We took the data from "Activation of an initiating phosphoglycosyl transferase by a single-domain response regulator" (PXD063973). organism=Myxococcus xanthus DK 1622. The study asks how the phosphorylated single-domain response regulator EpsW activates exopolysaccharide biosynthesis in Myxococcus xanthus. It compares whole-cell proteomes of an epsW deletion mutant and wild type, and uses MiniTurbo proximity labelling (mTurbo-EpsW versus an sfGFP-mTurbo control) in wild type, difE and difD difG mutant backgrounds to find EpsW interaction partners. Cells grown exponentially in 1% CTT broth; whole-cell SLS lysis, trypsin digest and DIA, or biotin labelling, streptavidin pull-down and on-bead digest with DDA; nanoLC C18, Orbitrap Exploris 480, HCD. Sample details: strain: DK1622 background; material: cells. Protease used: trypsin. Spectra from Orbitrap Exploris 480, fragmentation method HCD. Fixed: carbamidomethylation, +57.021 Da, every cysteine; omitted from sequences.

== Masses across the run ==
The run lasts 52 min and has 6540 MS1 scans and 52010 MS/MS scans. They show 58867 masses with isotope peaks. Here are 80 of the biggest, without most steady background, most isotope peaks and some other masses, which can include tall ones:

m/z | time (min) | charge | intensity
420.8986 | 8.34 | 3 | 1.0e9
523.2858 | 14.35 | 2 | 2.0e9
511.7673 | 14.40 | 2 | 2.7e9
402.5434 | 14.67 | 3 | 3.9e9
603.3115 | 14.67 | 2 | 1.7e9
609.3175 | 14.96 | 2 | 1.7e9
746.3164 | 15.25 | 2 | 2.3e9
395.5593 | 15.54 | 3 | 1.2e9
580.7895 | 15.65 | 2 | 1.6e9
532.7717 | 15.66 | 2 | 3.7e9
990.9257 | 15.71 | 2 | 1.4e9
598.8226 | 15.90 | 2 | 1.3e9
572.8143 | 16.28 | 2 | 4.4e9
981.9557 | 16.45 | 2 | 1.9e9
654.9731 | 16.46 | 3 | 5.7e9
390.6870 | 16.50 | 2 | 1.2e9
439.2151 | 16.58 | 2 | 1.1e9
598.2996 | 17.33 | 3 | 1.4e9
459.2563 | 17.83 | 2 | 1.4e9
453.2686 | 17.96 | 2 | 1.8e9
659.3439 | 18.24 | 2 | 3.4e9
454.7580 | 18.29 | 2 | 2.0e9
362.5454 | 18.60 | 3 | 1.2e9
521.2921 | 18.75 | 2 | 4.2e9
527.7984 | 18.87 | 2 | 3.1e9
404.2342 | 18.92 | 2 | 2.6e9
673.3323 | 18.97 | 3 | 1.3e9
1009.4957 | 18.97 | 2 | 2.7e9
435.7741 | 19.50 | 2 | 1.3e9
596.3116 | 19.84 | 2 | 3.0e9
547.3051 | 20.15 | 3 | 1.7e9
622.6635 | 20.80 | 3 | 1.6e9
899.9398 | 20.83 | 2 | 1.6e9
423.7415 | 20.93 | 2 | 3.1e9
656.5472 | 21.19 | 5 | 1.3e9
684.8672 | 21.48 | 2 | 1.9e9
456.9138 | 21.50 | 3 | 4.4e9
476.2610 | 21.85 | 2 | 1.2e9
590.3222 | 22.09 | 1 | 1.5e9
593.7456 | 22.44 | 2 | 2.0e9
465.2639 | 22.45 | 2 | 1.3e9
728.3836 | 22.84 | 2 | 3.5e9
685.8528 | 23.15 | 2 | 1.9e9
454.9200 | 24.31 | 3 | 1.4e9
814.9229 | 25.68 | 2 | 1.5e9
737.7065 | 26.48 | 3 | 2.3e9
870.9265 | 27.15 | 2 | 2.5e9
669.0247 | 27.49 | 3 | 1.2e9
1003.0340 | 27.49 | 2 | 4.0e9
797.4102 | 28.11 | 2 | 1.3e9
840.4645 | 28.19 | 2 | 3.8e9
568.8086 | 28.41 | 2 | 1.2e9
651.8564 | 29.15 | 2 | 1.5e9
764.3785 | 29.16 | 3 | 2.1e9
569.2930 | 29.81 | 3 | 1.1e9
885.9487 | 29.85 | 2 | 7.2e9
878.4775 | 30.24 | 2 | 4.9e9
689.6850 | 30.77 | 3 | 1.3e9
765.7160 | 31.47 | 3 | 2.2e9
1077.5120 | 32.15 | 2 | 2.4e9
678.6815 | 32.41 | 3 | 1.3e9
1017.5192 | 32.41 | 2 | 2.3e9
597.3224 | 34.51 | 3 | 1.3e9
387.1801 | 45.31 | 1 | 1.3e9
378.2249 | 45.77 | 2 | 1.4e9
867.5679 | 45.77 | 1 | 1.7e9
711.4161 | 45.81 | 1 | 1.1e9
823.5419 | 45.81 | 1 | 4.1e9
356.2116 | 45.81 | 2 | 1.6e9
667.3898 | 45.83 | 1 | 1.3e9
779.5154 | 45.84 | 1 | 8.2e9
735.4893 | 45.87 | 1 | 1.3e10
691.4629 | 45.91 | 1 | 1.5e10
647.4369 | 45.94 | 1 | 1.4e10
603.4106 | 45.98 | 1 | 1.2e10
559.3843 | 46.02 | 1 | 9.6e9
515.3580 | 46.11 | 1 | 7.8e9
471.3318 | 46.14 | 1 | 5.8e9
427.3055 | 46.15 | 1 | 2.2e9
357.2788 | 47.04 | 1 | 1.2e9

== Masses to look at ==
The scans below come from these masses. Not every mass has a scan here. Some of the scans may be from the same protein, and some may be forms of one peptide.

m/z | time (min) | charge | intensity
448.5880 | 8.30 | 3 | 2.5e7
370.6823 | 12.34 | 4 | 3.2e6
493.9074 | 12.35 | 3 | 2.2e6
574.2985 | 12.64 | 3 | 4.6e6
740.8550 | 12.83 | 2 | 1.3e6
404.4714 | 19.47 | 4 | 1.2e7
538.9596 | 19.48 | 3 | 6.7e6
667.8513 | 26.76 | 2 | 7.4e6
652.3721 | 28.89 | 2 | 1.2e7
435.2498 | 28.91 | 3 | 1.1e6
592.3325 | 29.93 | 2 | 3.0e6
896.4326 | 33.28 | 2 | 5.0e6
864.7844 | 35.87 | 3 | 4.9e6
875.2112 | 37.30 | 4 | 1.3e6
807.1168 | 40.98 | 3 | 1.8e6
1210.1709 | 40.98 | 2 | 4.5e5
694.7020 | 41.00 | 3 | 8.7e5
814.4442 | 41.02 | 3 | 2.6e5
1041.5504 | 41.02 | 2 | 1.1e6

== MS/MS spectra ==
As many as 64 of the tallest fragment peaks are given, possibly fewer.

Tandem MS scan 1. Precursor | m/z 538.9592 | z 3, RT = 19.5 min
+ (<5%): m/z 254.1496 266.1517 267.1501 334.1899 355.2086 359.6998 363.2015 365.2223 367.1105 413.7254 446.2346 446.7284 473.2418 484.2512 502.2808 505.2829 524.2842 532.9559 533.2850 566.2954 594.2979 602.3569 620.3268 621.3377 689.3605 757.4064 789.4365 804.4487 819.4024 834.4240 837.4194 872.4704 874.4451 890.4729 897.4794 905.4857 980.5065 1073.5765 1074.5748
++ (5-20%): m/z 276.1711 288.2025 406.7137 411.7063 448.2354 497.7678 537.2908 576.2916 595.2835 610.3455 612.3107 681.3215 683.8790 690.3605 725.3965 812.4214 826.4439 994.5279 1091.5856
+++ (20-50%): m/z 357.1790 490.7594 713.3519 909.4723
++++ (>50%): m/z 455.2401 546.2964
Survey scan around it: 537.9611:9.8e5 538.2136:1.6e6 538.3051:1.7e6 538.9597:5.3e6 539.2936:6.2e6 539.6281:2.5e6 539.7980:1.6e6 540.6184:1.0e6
Peptide matches: {"TFFKPPATLQEHAK": 0.99}
Marked peaks: 355.2086 = y3, 484.2512 = y4, 612.3107 = y5, 725.3965 = y6, 363.2015 = y6 2+, 826.4439 = y7, 413.7254 = y7 2+, 897.4794 = y8, 994.5279 = y9, 497.7678 = y9 2+, 1091.5856 = y10, 546.2964 = y10 2+, 610.3455 = y11 2+, 683.8790 = y12 2+, 757.4064 = y13 2+, 524.2842 = b4, 621.3377 = b5, 359.6998 = b6 2+, 789.4365 = b7, 890.4729 = b8, 502.2808 = b9 2+, 594.2979 = y5-H2O, 595.2835 = y5-NH3, 1073.5765 = y10-H2O, 537.2908 = y10-H2O 2+, 872.4704 = b8-H2O, 690.3605 = b12-H2O 2+, 532.9559 = p-H2O 3+, 533.2850 = p-NH3 3+, 266.1517 = int. PPA, 1074.5748 = y10-H2O M+1

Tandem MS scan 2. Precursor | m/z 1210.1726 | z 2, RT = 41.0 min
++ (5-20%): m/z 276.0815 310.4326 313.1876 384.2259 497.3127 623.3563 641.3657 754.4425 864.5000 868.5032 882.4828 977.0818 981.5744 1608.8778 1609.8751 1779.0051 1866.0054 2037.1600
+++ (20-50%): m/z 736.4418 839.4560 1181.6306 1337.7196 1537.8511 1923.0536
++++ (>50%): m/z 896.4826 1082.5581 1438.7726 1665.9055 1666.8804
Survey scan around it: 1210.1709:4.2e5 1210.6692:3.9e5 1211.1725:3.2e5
Peptide matches: {"IAQALGSIGAVTGVVWGPPDLLER": 0.99}
Marked peaks: 839.4560 = y7, 896.4826 = y8, 1082.5581 = y9, 1181.6306 = y10, 1337.7196 = y12, 1438.7726 = y13, 1537.8511 = y14, 1608.8778 = y15, 1665.9055 = y16, 1779.0051 = y17, 1866.0054 = y18, 1923.0536 = y19, 313.1876 = b3, 384.2259 = b4, 497.3127 = b5, 641.3657 = b7, 754.4425 = b8, 981.5744 = b11, 623.3563 = b7-H2O, 736.4418 = b8-H2O, 864.5000 = b10-H2O, 1609.8751 = y15 M+1

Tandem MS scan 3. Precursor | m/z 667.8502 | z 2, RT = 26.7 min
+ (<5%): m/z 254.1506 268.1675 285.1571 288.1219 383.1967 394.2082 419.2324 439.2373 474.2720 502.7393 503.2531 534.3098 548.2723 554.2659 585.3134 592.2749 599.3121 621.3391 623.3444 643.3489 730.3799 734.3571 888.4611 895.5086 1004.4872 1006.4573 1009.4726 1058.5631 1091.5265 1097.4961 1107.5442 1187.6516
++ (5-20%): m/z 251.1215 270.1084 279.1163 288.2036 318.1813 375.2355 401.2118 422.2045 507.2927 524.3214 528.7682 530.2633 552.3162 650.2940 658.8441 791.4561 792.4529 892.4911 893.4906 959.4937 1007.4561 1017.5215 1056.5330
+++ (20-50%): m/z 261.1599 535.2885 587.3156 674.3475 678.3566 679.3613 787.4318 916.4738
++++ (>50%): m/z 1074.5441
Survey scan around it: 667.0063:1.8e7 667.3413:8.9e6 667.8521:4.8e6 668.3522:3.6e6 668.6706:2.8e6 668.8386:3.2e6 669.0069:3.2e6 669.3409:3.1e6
Peptide matches: {"FLGTELSPDSIR": 0.99}
Marked peaks: 288.2036 = y2, 375.2355 = y3, 587.3156 = y5, 674.3475 = y6, 787.4318 = y7, 916.4738 = y8, 1017.5215 = y9, 1074.5441 = y10, 261.1599 = b2, 318.1813 = b3, 419.2324 = b4, 548.2723 = b5, 1056.5330 = y10-H2O, 528.7682 = y10-H2O 2+, 585.3134 = y11-H2O 2+, 530.2633 = b5-H2O, 643.3489 = b6-H2O, 730.3799 = b7-H2O, 658.8441 = p-H2O 2+, 270.1084 = int. GTE-H2O, 288.1219 = int. GTE

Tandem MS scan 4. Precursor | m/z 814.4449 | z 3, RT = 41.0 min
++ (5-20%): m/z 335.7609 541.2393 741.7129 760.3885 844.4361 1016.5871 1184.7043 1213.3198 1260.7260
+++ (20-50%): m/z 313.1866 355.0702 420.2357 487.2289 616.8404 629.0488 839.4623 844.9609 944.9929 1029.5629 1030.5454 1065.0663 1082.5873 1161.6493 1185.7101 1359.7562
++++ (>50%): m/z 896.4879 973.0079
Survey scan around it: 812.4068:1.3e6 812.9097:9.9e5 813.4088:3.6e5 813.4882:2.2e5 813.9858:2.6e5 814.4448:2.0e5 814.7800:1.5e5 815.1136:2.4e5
Peptide matches: not identified

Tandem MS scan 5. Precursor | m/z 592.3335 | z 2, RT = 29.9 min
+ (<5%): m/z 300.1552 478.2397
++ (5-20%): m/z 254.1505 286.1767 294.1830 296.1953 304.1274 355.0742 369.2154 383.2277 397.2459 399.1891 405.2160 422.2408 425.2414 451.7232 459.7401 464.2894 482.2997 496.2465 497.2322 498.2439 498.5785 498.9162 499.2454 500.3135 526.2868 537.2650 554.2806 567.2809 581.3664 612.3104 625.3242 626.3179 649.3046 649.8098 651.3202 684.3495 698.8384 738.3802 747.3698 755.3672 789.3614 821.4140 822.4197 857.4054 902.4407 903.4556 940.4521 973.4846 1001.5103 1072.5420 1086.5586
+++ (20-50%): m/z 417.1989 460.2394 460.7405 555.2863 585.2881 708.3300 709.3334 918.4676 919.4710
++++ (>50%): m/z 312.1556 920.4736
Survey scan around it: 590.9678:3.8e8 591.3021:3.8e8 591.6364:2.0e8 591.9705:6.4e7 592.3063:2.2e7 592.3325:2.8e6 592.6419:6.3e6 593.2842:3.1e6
Peptide matches: {"SVVTLVPAPTEA": 0.90}
Marked peaks: 417.1989 = y4, 585.2881 = y6, 684.3495 = y7, 286.1767 = b3, 500.3135 = b5, 399.1891 = y4-H2O, 567.2809 = y6-H2O, 369.2154 = b4-H2O, 482.2997 = b5-H2O, 581.3664 = b6-H2O
Probably mixed in: EAVPVDLEPLGNDQFK (3+), giving 294.1830 = y2, 300.1552 = b3, 422.2408 = y3, 537.2650 = y4, 708.3300 = y6, 821.4140 = y7, 918.4676 = y8

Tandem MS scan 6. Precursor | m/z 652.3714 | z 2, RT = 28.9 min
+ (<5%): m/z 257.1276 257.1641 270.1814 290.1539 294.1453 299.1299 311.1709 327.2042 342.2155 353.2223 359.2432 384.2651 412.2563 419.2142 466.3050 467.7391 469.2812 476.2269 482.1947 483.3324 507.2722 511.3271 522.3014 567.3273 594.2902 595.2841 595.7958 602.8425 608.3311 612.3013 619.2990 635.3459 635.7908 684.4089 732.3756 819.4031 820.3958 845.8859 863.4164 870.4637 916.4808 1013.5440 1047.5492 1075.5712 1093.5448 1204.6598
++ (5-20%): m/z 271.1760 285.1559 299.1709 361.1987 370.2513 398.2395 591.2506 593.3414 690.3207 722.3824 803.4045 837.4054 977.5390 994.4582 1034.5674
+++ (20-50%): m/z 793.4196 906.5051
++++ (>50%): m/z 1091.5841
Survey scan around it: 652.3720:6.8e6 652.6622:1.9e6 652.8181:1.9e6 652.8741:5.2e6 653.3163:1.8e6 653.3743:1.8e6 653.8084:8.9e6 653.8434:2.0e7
Peptide matches: {"VIGGAIAEAYLAR": 0.99}
Marked peaks: 359.2432 = y3, 522.3014 = y4, 593.3414 = y5, 722.3824 = y6, 793.4196 = y7, 906.5051 = y8, 977.5390 = y9, 1034.5674 = y10, 1091.5841 = y11, 1204.6598 = y12, 602.8425 = y12 2+, 270.1814 = b3, 327.2042 = b4, 398.2395 = b5, 511.3271 = b6, 342.2155 = y3-NH3, 483.3324 = a6, 299.1709 = int. IGGA

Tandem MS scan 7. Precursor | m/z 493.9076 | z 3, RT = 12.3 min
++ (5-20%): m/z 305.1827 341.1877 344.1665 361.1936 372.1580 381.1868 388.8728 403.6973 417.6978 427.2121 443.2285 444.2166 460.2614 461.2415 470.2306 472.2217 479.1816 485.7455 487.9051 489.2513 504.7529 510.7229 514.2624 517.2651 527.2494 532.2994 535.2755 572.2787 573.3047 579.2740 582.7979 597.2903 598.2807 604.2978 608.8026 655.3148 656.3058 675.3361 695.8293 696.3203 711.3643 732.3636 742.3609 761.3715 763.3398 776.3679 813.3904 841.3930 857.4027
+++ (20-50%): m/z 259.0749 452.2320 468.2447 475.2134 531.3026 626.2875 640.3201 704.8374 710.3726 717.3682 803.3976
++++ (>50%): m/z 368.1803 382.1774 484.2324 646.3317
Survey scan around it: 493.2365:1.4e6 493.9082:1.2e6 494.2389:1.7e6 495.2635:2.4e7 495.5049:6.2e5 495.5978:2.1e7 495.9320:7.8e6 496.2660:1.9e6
Peptide matches: {"AEDRPGHADAVWR": 0.99}
Marked peaks: 361.1936 = y2, 460.2614 = y3, 531.3026 = y4, 646.3317 = y5, 717.3682 = y6, 504.7529 = y9 2+, 582.7979 = y10 2+, 388.8728 = y10 3+, 640.3201 = y11 2+, 427.2121 = y11 3+, 704.8374 = y12 2+, 470.2306 = y12 3+, 472.2217 = b4, 626.2875 = b6, 763.3398 = b7, 382.1774 = b7 2+, 417.6978 = b8 2+, 475.2134 = b9 2+, 510.7229 = b10 2+, 344.1665 = y2-NH3, 695.8293 = y12-H2O 2+, 696.3203 = y12-NH3 2+, 444.2166 = a4, 487.9051 = p-H2O 3+

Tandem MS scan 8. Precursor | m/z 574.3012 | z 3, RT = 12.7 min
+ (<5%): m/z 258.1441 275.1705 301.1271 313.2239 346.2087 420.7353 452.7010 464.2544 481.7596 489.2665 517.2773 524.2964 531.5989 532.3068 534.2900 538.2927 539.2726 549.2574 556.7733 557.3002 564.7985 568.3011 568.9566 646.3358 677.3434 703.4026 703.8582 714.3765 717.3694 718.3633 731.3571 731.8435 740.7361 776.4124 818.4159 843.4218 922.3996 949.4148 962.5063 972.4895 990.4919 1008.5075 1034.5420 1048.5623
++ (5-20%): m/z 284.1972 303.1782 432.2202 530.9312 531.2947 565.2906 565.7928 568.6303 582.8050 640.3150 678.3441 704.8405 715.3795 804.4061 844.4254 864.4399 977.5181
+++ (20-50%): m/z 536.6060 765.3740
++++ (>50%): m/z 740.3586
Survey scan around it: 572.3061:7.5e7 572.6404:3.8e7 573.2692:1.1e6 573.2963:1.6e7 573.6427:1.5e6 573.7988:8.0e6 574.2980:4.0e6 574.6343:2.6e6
Compared with scan 7, this peptide measures about 241.18 Da heavier. The peaks in common include scan 7's y4, y5, y6, y10 2+, y11 2+ and y12 2+. Moved by the same mass, divided by the ion's charge: that scan's b8 2+ to 538.2927 (b10 2+ here).
Peptide matches: {"LKAEDRPGHADAVWR": 0.99}
Marked peaks: 531.2947 = y4, 646.3358 = y5, 717.3694 = y6, 1008.5075 = y9, 582.8050 = y10 2+, 640.3150 = y11 2+, 704.8405 = y12 2+, 740.3586 = y13 2+, 804.4061 = y14 2+, 536.6060 = y14 3+, 313.2239 = b3, 557.3002 = b5, 538.2927 = b10 2+, 990.4919 = y9-H2O, 731.3571 = y13-H2O 2+, 731.8435 = y13-NH3 2+, 539.2726 = b5-H2O, 765.3740 = b14-NH3 2+, 568.3011 = p-H2O 3+, 568.6303 = p-NH3 3+

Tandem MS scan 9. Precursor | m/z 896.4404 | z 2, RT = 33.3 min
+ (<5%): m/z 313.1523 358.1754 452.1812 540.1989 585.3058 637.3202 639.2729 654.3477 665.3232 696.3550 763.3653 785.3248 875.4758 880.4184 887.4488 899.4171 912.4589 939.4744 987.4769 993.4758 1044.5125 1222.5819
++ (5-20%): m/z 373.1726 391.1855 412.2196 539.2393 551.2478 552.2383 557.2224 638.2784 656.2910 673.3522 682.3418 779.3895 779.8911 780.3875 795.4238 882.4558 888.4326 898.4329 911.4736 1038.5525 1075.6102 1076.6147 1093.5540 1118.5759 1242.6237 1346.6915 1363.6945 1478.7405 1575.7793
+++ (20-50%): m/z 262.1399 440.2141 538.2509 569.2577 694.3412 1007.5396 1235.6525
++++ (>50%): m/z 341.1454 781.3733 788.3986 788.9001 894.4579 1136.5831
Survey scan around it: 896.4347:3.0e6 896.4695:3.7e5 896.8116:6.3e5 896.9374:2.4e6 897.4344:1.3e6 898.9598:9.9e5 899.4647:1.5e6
Peptide matches: {"SEPDQVELLSGVFEDK": 0.50, "SEPDQVEILSGVFEDK": 0.50}
These differ only by I and L, which have the same mass.
Marked peaks for the leading candidate: 262.1399 = y2, 391.1855 = y3, 538.2509 = y4, 637.3202 = y5, 694.3412 = y6, 781.3733 = y7, 894.4579 = y8, 1007.5396 = y9, 1136.5831 = y10, 1235.6525 = y11, 1478.7405 = y13, 1575.7793 = y14, 788.3986 = y14 2+, 557.2224 = b5, 656.2910 = b6, 785.3248 = b7, 373.1726 = y3-H2O, 763.3653 = y7-H2O, 1118.5759 = y10-H2O, 1346.6915 = y12-NH3, 673.3522 = y12-H2O 2+, 779.3895 = y14-H2O 2+, 779.8911 = y14-NH3 2+, 540.1989 = b5-NH3, 638.2784 = b6-H2O, 341.1454 = int. PDQ, 440.2141 = int. PDQV, 569.2577 = int. PDQVE, 682.3418 = int. PDQVEL, 780.3875 = y14-NH3 2+ M+1, 788.9001 = y14 2+ M+1

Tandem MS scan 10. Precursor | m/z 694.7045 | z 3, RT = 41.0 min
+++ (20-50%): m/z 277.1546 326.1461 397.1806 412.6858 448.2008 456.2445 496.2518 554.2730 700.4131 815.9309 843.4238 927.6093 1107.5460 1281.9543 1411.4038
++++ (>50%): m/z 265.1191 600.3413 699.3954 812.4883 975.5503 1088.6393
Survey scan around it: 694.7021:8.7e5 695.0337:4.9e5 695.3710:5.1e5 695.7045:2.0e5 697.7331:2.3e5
Peptide matches: {"TYYAPNNAVLYIVGAIDPK": 0.90}
Marked peaks: 600.3413 = y6, 699.3954 = y7, 812.4883 = y8, 975.5503 = y9, 1088.6393 = y10, 265.1191 = b2, 1107.5460 = b10, 277.1546 = int. LY, 326.1461 = int. PNN, 397.1806 = int. APNN, 496.2518 = int. PNNAV

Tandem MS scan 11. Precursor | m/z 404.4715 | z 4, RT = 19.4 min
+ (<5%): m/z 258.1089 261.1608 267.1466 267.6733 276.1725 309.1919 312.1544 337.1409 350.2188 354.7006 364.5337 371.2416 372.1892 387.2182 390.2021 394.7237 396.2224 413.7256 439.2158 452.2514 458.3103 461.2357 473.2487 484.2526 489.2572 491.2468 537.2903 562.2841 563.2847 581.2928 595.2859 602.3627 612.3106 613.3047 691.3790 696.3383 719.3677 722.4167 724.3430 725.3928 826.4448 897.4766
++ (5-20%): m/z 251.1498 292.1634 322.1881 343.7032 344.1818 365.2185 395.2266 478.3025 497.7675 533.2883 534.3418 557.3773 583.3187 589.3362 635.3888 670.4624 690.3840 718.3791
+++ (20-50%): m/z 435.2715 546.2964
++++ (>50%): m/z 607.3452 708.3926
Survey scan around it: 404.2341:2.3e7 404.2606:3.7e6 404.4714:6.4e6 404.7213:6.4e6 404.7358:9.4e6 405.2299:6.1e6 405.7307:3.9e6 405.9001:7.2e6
The same neutral mass as scan 1, in a different charge state and at about the same time. Shared peaks include scan 1's y4, y5, y6, y7, y7 2+, y8, y9 2+ and y10 2+.
Peptide matches: {"TFFKPPATLQEHAK": 0.90}
Marked peaks: 484.2526 = y4, 612.3106 = y5, 725.3928 = y6, 826.4448 = y7, 413.7256 = y7 2+, 897.4766 = y8, 497.7675 = y9 2+, 546.2964 = y10 2+, 364.5337 = y10 3+, 595.2859 = y5-NH3, 489.2572 = y9-NH3 2+, 537.2903 = y10-H2O 2+
Probably mixed in: VTELFAK (2+), giving 365.2185 = y3, 478.3025 = y4, 607.3452 = y5, 708.3926 = y6

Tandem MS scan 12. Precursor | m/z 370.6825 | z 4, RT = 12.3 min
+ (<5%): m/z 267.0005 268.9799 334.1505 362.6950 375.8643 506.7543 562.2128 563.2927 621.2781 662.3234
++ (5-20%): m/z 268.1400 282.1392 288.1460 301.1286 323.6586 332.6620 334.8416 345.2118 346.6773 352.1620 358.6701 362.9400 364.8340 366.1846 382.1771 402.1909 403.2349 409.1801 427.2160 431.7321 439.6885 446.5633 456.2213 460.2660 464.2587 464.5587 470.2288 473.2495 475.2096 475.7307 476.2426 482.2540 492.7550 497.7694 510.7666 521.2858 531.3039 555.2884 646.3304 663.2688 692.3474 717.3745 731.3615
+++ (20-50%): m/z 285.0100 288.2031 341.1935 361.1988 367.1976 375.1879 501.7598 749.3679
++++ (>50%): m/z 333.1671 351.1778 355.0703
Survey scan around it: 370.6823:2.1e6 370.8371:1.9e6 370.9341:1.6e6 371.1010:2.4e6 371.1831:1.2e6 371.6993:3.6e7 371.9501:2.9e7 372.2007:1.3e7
The same neutral mass as scan 7, at another charge and at about the same time. Recurring here: that scan's b9 2+, y2, y3, y4, y5, y6, y11 3+ and y12 3+.
Peptide matches: {"AEDRPGHADAVWR": 0.99}
Marked peaks: 361.1988 = y2, 460.2660 = y3, 531.3039 = y4, 646.3304 = y5, 717.3745 = y6, 427.2160 = y11 3+, 470.2288 = y12 3+, 382.1771 = b7 2+, 475.2096 = b9 2+, 409.1801 = b8-NH3 2+, 366.1846 = p-H2O 4+

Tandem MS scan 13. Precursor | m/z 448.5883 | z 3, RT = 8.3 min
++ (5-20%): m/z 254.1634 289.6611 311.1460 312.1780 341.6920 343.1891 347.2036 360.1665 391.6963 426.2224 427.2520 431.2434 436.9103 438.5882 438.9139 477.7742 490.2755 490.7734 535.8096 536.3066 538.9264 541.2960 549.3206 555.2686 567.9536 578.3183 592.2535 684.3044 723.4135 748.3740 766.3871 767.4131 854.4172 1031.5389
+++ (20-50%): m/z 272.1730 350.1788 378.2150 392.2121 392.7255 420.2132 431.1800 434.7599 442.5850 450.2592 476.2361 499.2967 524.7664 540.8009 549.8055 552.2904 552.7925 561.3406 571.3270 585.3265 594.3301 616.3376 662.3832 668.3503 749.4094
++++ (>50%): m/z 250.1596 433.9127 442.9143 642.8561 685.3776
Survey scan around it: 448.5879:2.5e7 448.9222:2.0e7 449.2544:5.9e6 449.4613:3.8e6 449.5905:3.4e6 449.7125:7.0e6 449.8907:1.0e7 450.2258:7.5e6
Peptide matches: {"RRPGQSTITTAR": 0.99}
Marked peaks: 347.2036 = y3, 561.3406 = y5, 662.3832 = y6, 749.4094 = y7, 1031.5389 = y10, 594.3301 = y11 2+, 341.6920 = b6 2+, 392.2121 = b7 2+, 549.8055 = b10 2+, 585.3265 = b11 2+, 450.2592 = b4-NH3, 578.3183 = b5-NH3, 289.6611 = b5-NH3 2+, 766.3871 = b7-NH3, 490.2755 = b9-H2O 2+, 490.7734 = b9-NH3 2+, 540.8009 = b10-H2O 2+, 541.2960 = b10-NH3 2+, 442.5850 = p-H2O 3+, 442.9143 = p-NH3 3+

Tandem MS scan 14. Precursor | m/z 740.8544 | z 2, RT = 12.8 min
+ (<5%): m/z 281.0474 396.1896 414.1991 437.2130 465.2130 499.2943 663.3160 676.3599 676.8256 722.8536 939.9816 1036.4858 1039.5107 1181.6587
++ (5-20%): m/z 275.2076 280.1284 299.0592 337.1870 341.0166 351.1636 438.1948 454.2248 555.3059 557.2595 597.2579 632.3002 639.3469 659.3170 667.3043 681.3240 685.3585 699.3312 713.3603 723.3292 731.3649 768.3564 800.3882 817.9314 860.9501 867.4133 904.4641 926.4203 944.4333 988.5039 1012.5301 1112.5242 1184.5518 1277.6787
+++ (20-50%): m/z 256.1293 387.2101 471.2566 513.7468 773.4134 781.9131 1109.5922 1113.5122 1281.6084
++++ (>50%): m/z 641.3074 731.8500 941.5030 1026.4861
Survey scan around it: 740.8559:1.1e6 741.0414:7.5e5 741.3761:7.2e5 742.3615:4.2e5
Peptide matches: {"QAPASPEDEGGPAVR": 0.99}
Marked peaks: 499.2943 = y5, 685.3585 = y7, 800.3882 = y8, 465.2130 = y9 2+, 1026.4861 = y10, 513.7468 = y10 2+, 1113.5122 = y11, 557.2595 = y11 2+, 1184.5518 = y12, 1281.6084 = y13, 641.3074 = y13 2+, 676.8256 = y14 2+, 681.3240 = b7, 632.3002 = y13-H2O 2+, 280.1284 = b3-NH3, 351.1636 = b4-NH3, 437.2130 = b5-H2O, 438.1948 = b5-NH3, 663.3160 = b7-H2O, 731.8500 = p-H2O 2+, 256.1293 = int. PAS

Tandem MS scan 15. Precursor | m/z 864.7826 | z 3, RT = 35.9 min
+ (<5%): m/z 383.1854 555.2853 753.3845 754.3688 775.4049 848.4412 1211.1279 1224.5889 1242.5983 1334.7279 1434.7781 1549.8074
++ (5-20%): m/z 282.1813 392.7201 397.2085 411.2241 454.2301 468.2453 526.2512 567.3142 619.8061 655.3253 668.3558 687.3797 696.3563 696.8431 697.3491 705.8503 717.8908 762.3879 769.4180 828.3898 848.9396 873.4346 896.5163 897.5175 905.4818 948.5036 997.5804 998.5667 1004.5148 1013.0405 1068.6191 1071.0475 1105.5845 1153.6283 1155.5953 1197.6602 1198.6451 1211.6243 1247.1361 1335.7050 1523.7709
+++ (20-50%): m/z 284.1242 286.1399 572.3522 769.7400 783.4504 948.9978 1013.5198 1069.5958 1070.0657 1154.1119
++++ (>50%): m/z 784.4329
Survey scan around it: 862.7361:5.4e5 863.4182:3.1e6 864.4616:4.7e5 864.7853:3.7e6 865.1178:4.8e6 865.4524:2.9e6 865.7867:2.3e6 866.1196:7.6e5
Peptide matches: {"VADPALESLFDVHEATLPN[Deamidated]GLQVR": 0.99}
Marked peaks: 572.3522 = y5, 687.3797 = y6, 784.4329 = y7, 392.7201 = y7 2+, 897.5175 = y8, 998.5667 = y9, 1069.5958 = y10, 1198.6451 = y11, 1335.7050 = y12, 668.3558 = y12 2+, 1434.7781 = y13, 717.8908 = y13 2+, 1549.8074 = y14, 775.4049 = y14 2+, 848.9396 = y15 2+, 905.4818 = y16 2+, 948.9978 = y17 2+, 1013.5198 = y18 2+, 1070.0657 = y19 2+, 1105.5845 = y20 2+, 1154.1119 = y21 2+, 769.7400 = y21 3+, 1211.6243 = y22 2+, 1247.1361 = y23 2+, 286.1399 = b3, 454.2301 = b5, 567.3142 = b6, 696.3563 = b7, 1004.5148 = y18-H2O 2+, 282.1813 = int. PAL, 284.1242 = int. ADP, 397.2085 = int. DPAL, 411.2241 = int. PALE

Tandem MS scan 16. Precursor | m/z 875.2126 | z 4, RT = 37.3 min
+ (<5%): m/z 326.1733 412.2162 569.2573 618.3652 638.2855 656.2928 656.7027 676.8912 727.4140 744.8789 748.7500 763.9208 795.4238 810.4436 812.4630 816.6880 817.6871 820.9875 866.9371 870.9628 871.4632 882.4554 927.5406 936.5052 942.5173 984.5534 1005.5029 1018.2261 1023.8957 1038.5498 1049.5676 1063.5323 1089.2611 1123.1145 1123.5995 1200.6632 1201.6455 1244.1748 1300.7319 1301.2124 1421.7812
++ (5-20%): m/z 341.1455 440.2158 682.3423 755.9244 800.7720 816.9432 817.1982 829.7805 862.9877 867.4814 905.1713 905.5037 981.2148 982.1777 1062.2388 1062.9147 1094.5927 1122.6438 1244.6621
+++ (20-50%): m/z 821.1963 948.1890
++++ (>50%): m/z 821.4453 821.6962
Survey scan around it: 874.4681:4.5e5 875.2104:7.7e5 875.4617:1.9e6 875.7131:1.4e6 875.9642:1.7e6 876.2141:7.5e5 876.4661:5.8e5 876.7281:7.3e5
Peptide matches: {"SEPDQVELLSGVFEDKTLGTPIAAIVRNTNQR": 0.50, "SEPDQVEILSGVFEDKTLGTPIAAIVRNTNQR": 0.50}
These differ only by I and L, which have the same mass.
Marked peaks for the leading candidate: 676.8912 = y12 2+, 727.4140 = y13 2+, 755.9244 = y14 2+, 812.4630 = y15 2+, 862.9877 = y16 2+, 618.3652 = y17 3+, 984.5534 = y18 2+, 656.7027 = y18 3+, 748.7500 = y20 3+, 1200.6632 = y22 2+, 800.7720 = y22 3+, 1244.1748 = y23 2+, 829.7805 = y23 3+, 1300.7319 = y24 2+, 867.4814 = y24 3+, 905.1713 = y25 3+, 1421.7812 = y26 2+, 948.1890 = y26 3+, 981.2148 = y27 3+, 1023.8957 = y28 3+, 1062.2388 = y29 3+, 1094.5927 = y30 3+, 821.1963 = y30 4+, 656.2928 = b6, 638.2855 = b6-H2O, 870.9628 = p-NH3 4+, 341.1455 = int. PDQ, 440.2158 = int. PDQV, 569.2573 = int. PDQVE, 682.3423 = int. PDQVEL, 821.4453 = y30 4+ M+1, 821.6962 = y30 4+ M+2, 905.5037 = y25 3+ M+1

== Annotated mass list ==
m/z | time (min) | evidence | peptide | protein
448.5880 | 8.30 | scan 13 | RRPGQSTITTAR | aroC
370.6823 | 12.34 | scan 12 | AEDRPGHADAVWR | aroC
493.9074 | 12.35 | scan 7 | AEDRPGHADAVWR | aroC
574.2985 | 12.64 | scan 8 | LKAEDRPGHADAVWR | aroC
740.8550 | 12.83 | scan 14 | QAPASPEDEGGPAVR | gspD
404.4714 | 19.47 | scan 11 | TFFKPPATLQEHAK | aroC
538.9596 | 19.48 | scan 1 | TFFKPPATLQEHAK | aroC
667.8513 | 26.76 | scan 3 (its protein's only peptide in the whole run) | FLGTELSPDSIR | Uncharacterized protein (Q1D7I3) (rests on one peptide)
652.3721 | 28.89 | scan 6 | VIGGAIAEAYLAR | aroC
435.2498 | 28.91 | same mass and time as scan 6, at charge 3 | VIGGAIAEAYLAR | aroC
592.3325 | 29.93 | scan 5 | SVVTLVPAPTEA | Peptidase, M16 (Pitrilysin) family (Q1D625)
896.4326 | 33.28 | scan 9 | SEPDQVELLSGVFEDK (I or L uncertain) | aroC
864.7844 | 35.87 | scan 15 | VADPALESLFDVHEATLPN[Deamidated]GLQVR | Peptidase, M16 (Pitrilysin) family (Q1D625)
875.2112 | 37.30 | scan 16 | SEPDQVELLSGVFEDKTLGTPIAAIVRNTNQR (I or L uncertain) | aroC
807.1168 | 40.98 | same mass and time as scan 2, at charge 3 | IAQALGSIGAVTGVVWGPPDLLER | aroC
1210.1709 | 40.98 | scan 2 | IAQALGSIGAVTGVVWGPPDLLER | aroC
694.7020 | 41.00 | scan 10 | TYYAPNNAVLYIVGAIDPK | Peptidase, M16 (Pitrilysin) family (Q1D625)
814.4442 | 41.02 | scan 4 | unknown | -
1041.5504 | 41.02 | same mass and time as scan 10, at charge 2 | TYYAPNNAVLYIVGAIDPK | Peptidase, M16 (Pitrilysin) family (Q1D625)

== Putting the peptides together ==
- Scans 1, 2, 6, 7, 8, 9, 11, 12, 13 and 16: 8 peptides of Chorismate synthase (aroC, Q1D6K7). These scans cover residues 46-89, 96-110, 133-145, 233-256 and 288-301 of its 339 residues.
- Scans 5, 10 and 15: 3 peptides of Peptidase, M16 (Pitrilysin) family (MXAN_3712, Q1D625). These scans cover residues 13-36, 200-218 and 426-437 of its 437 residues.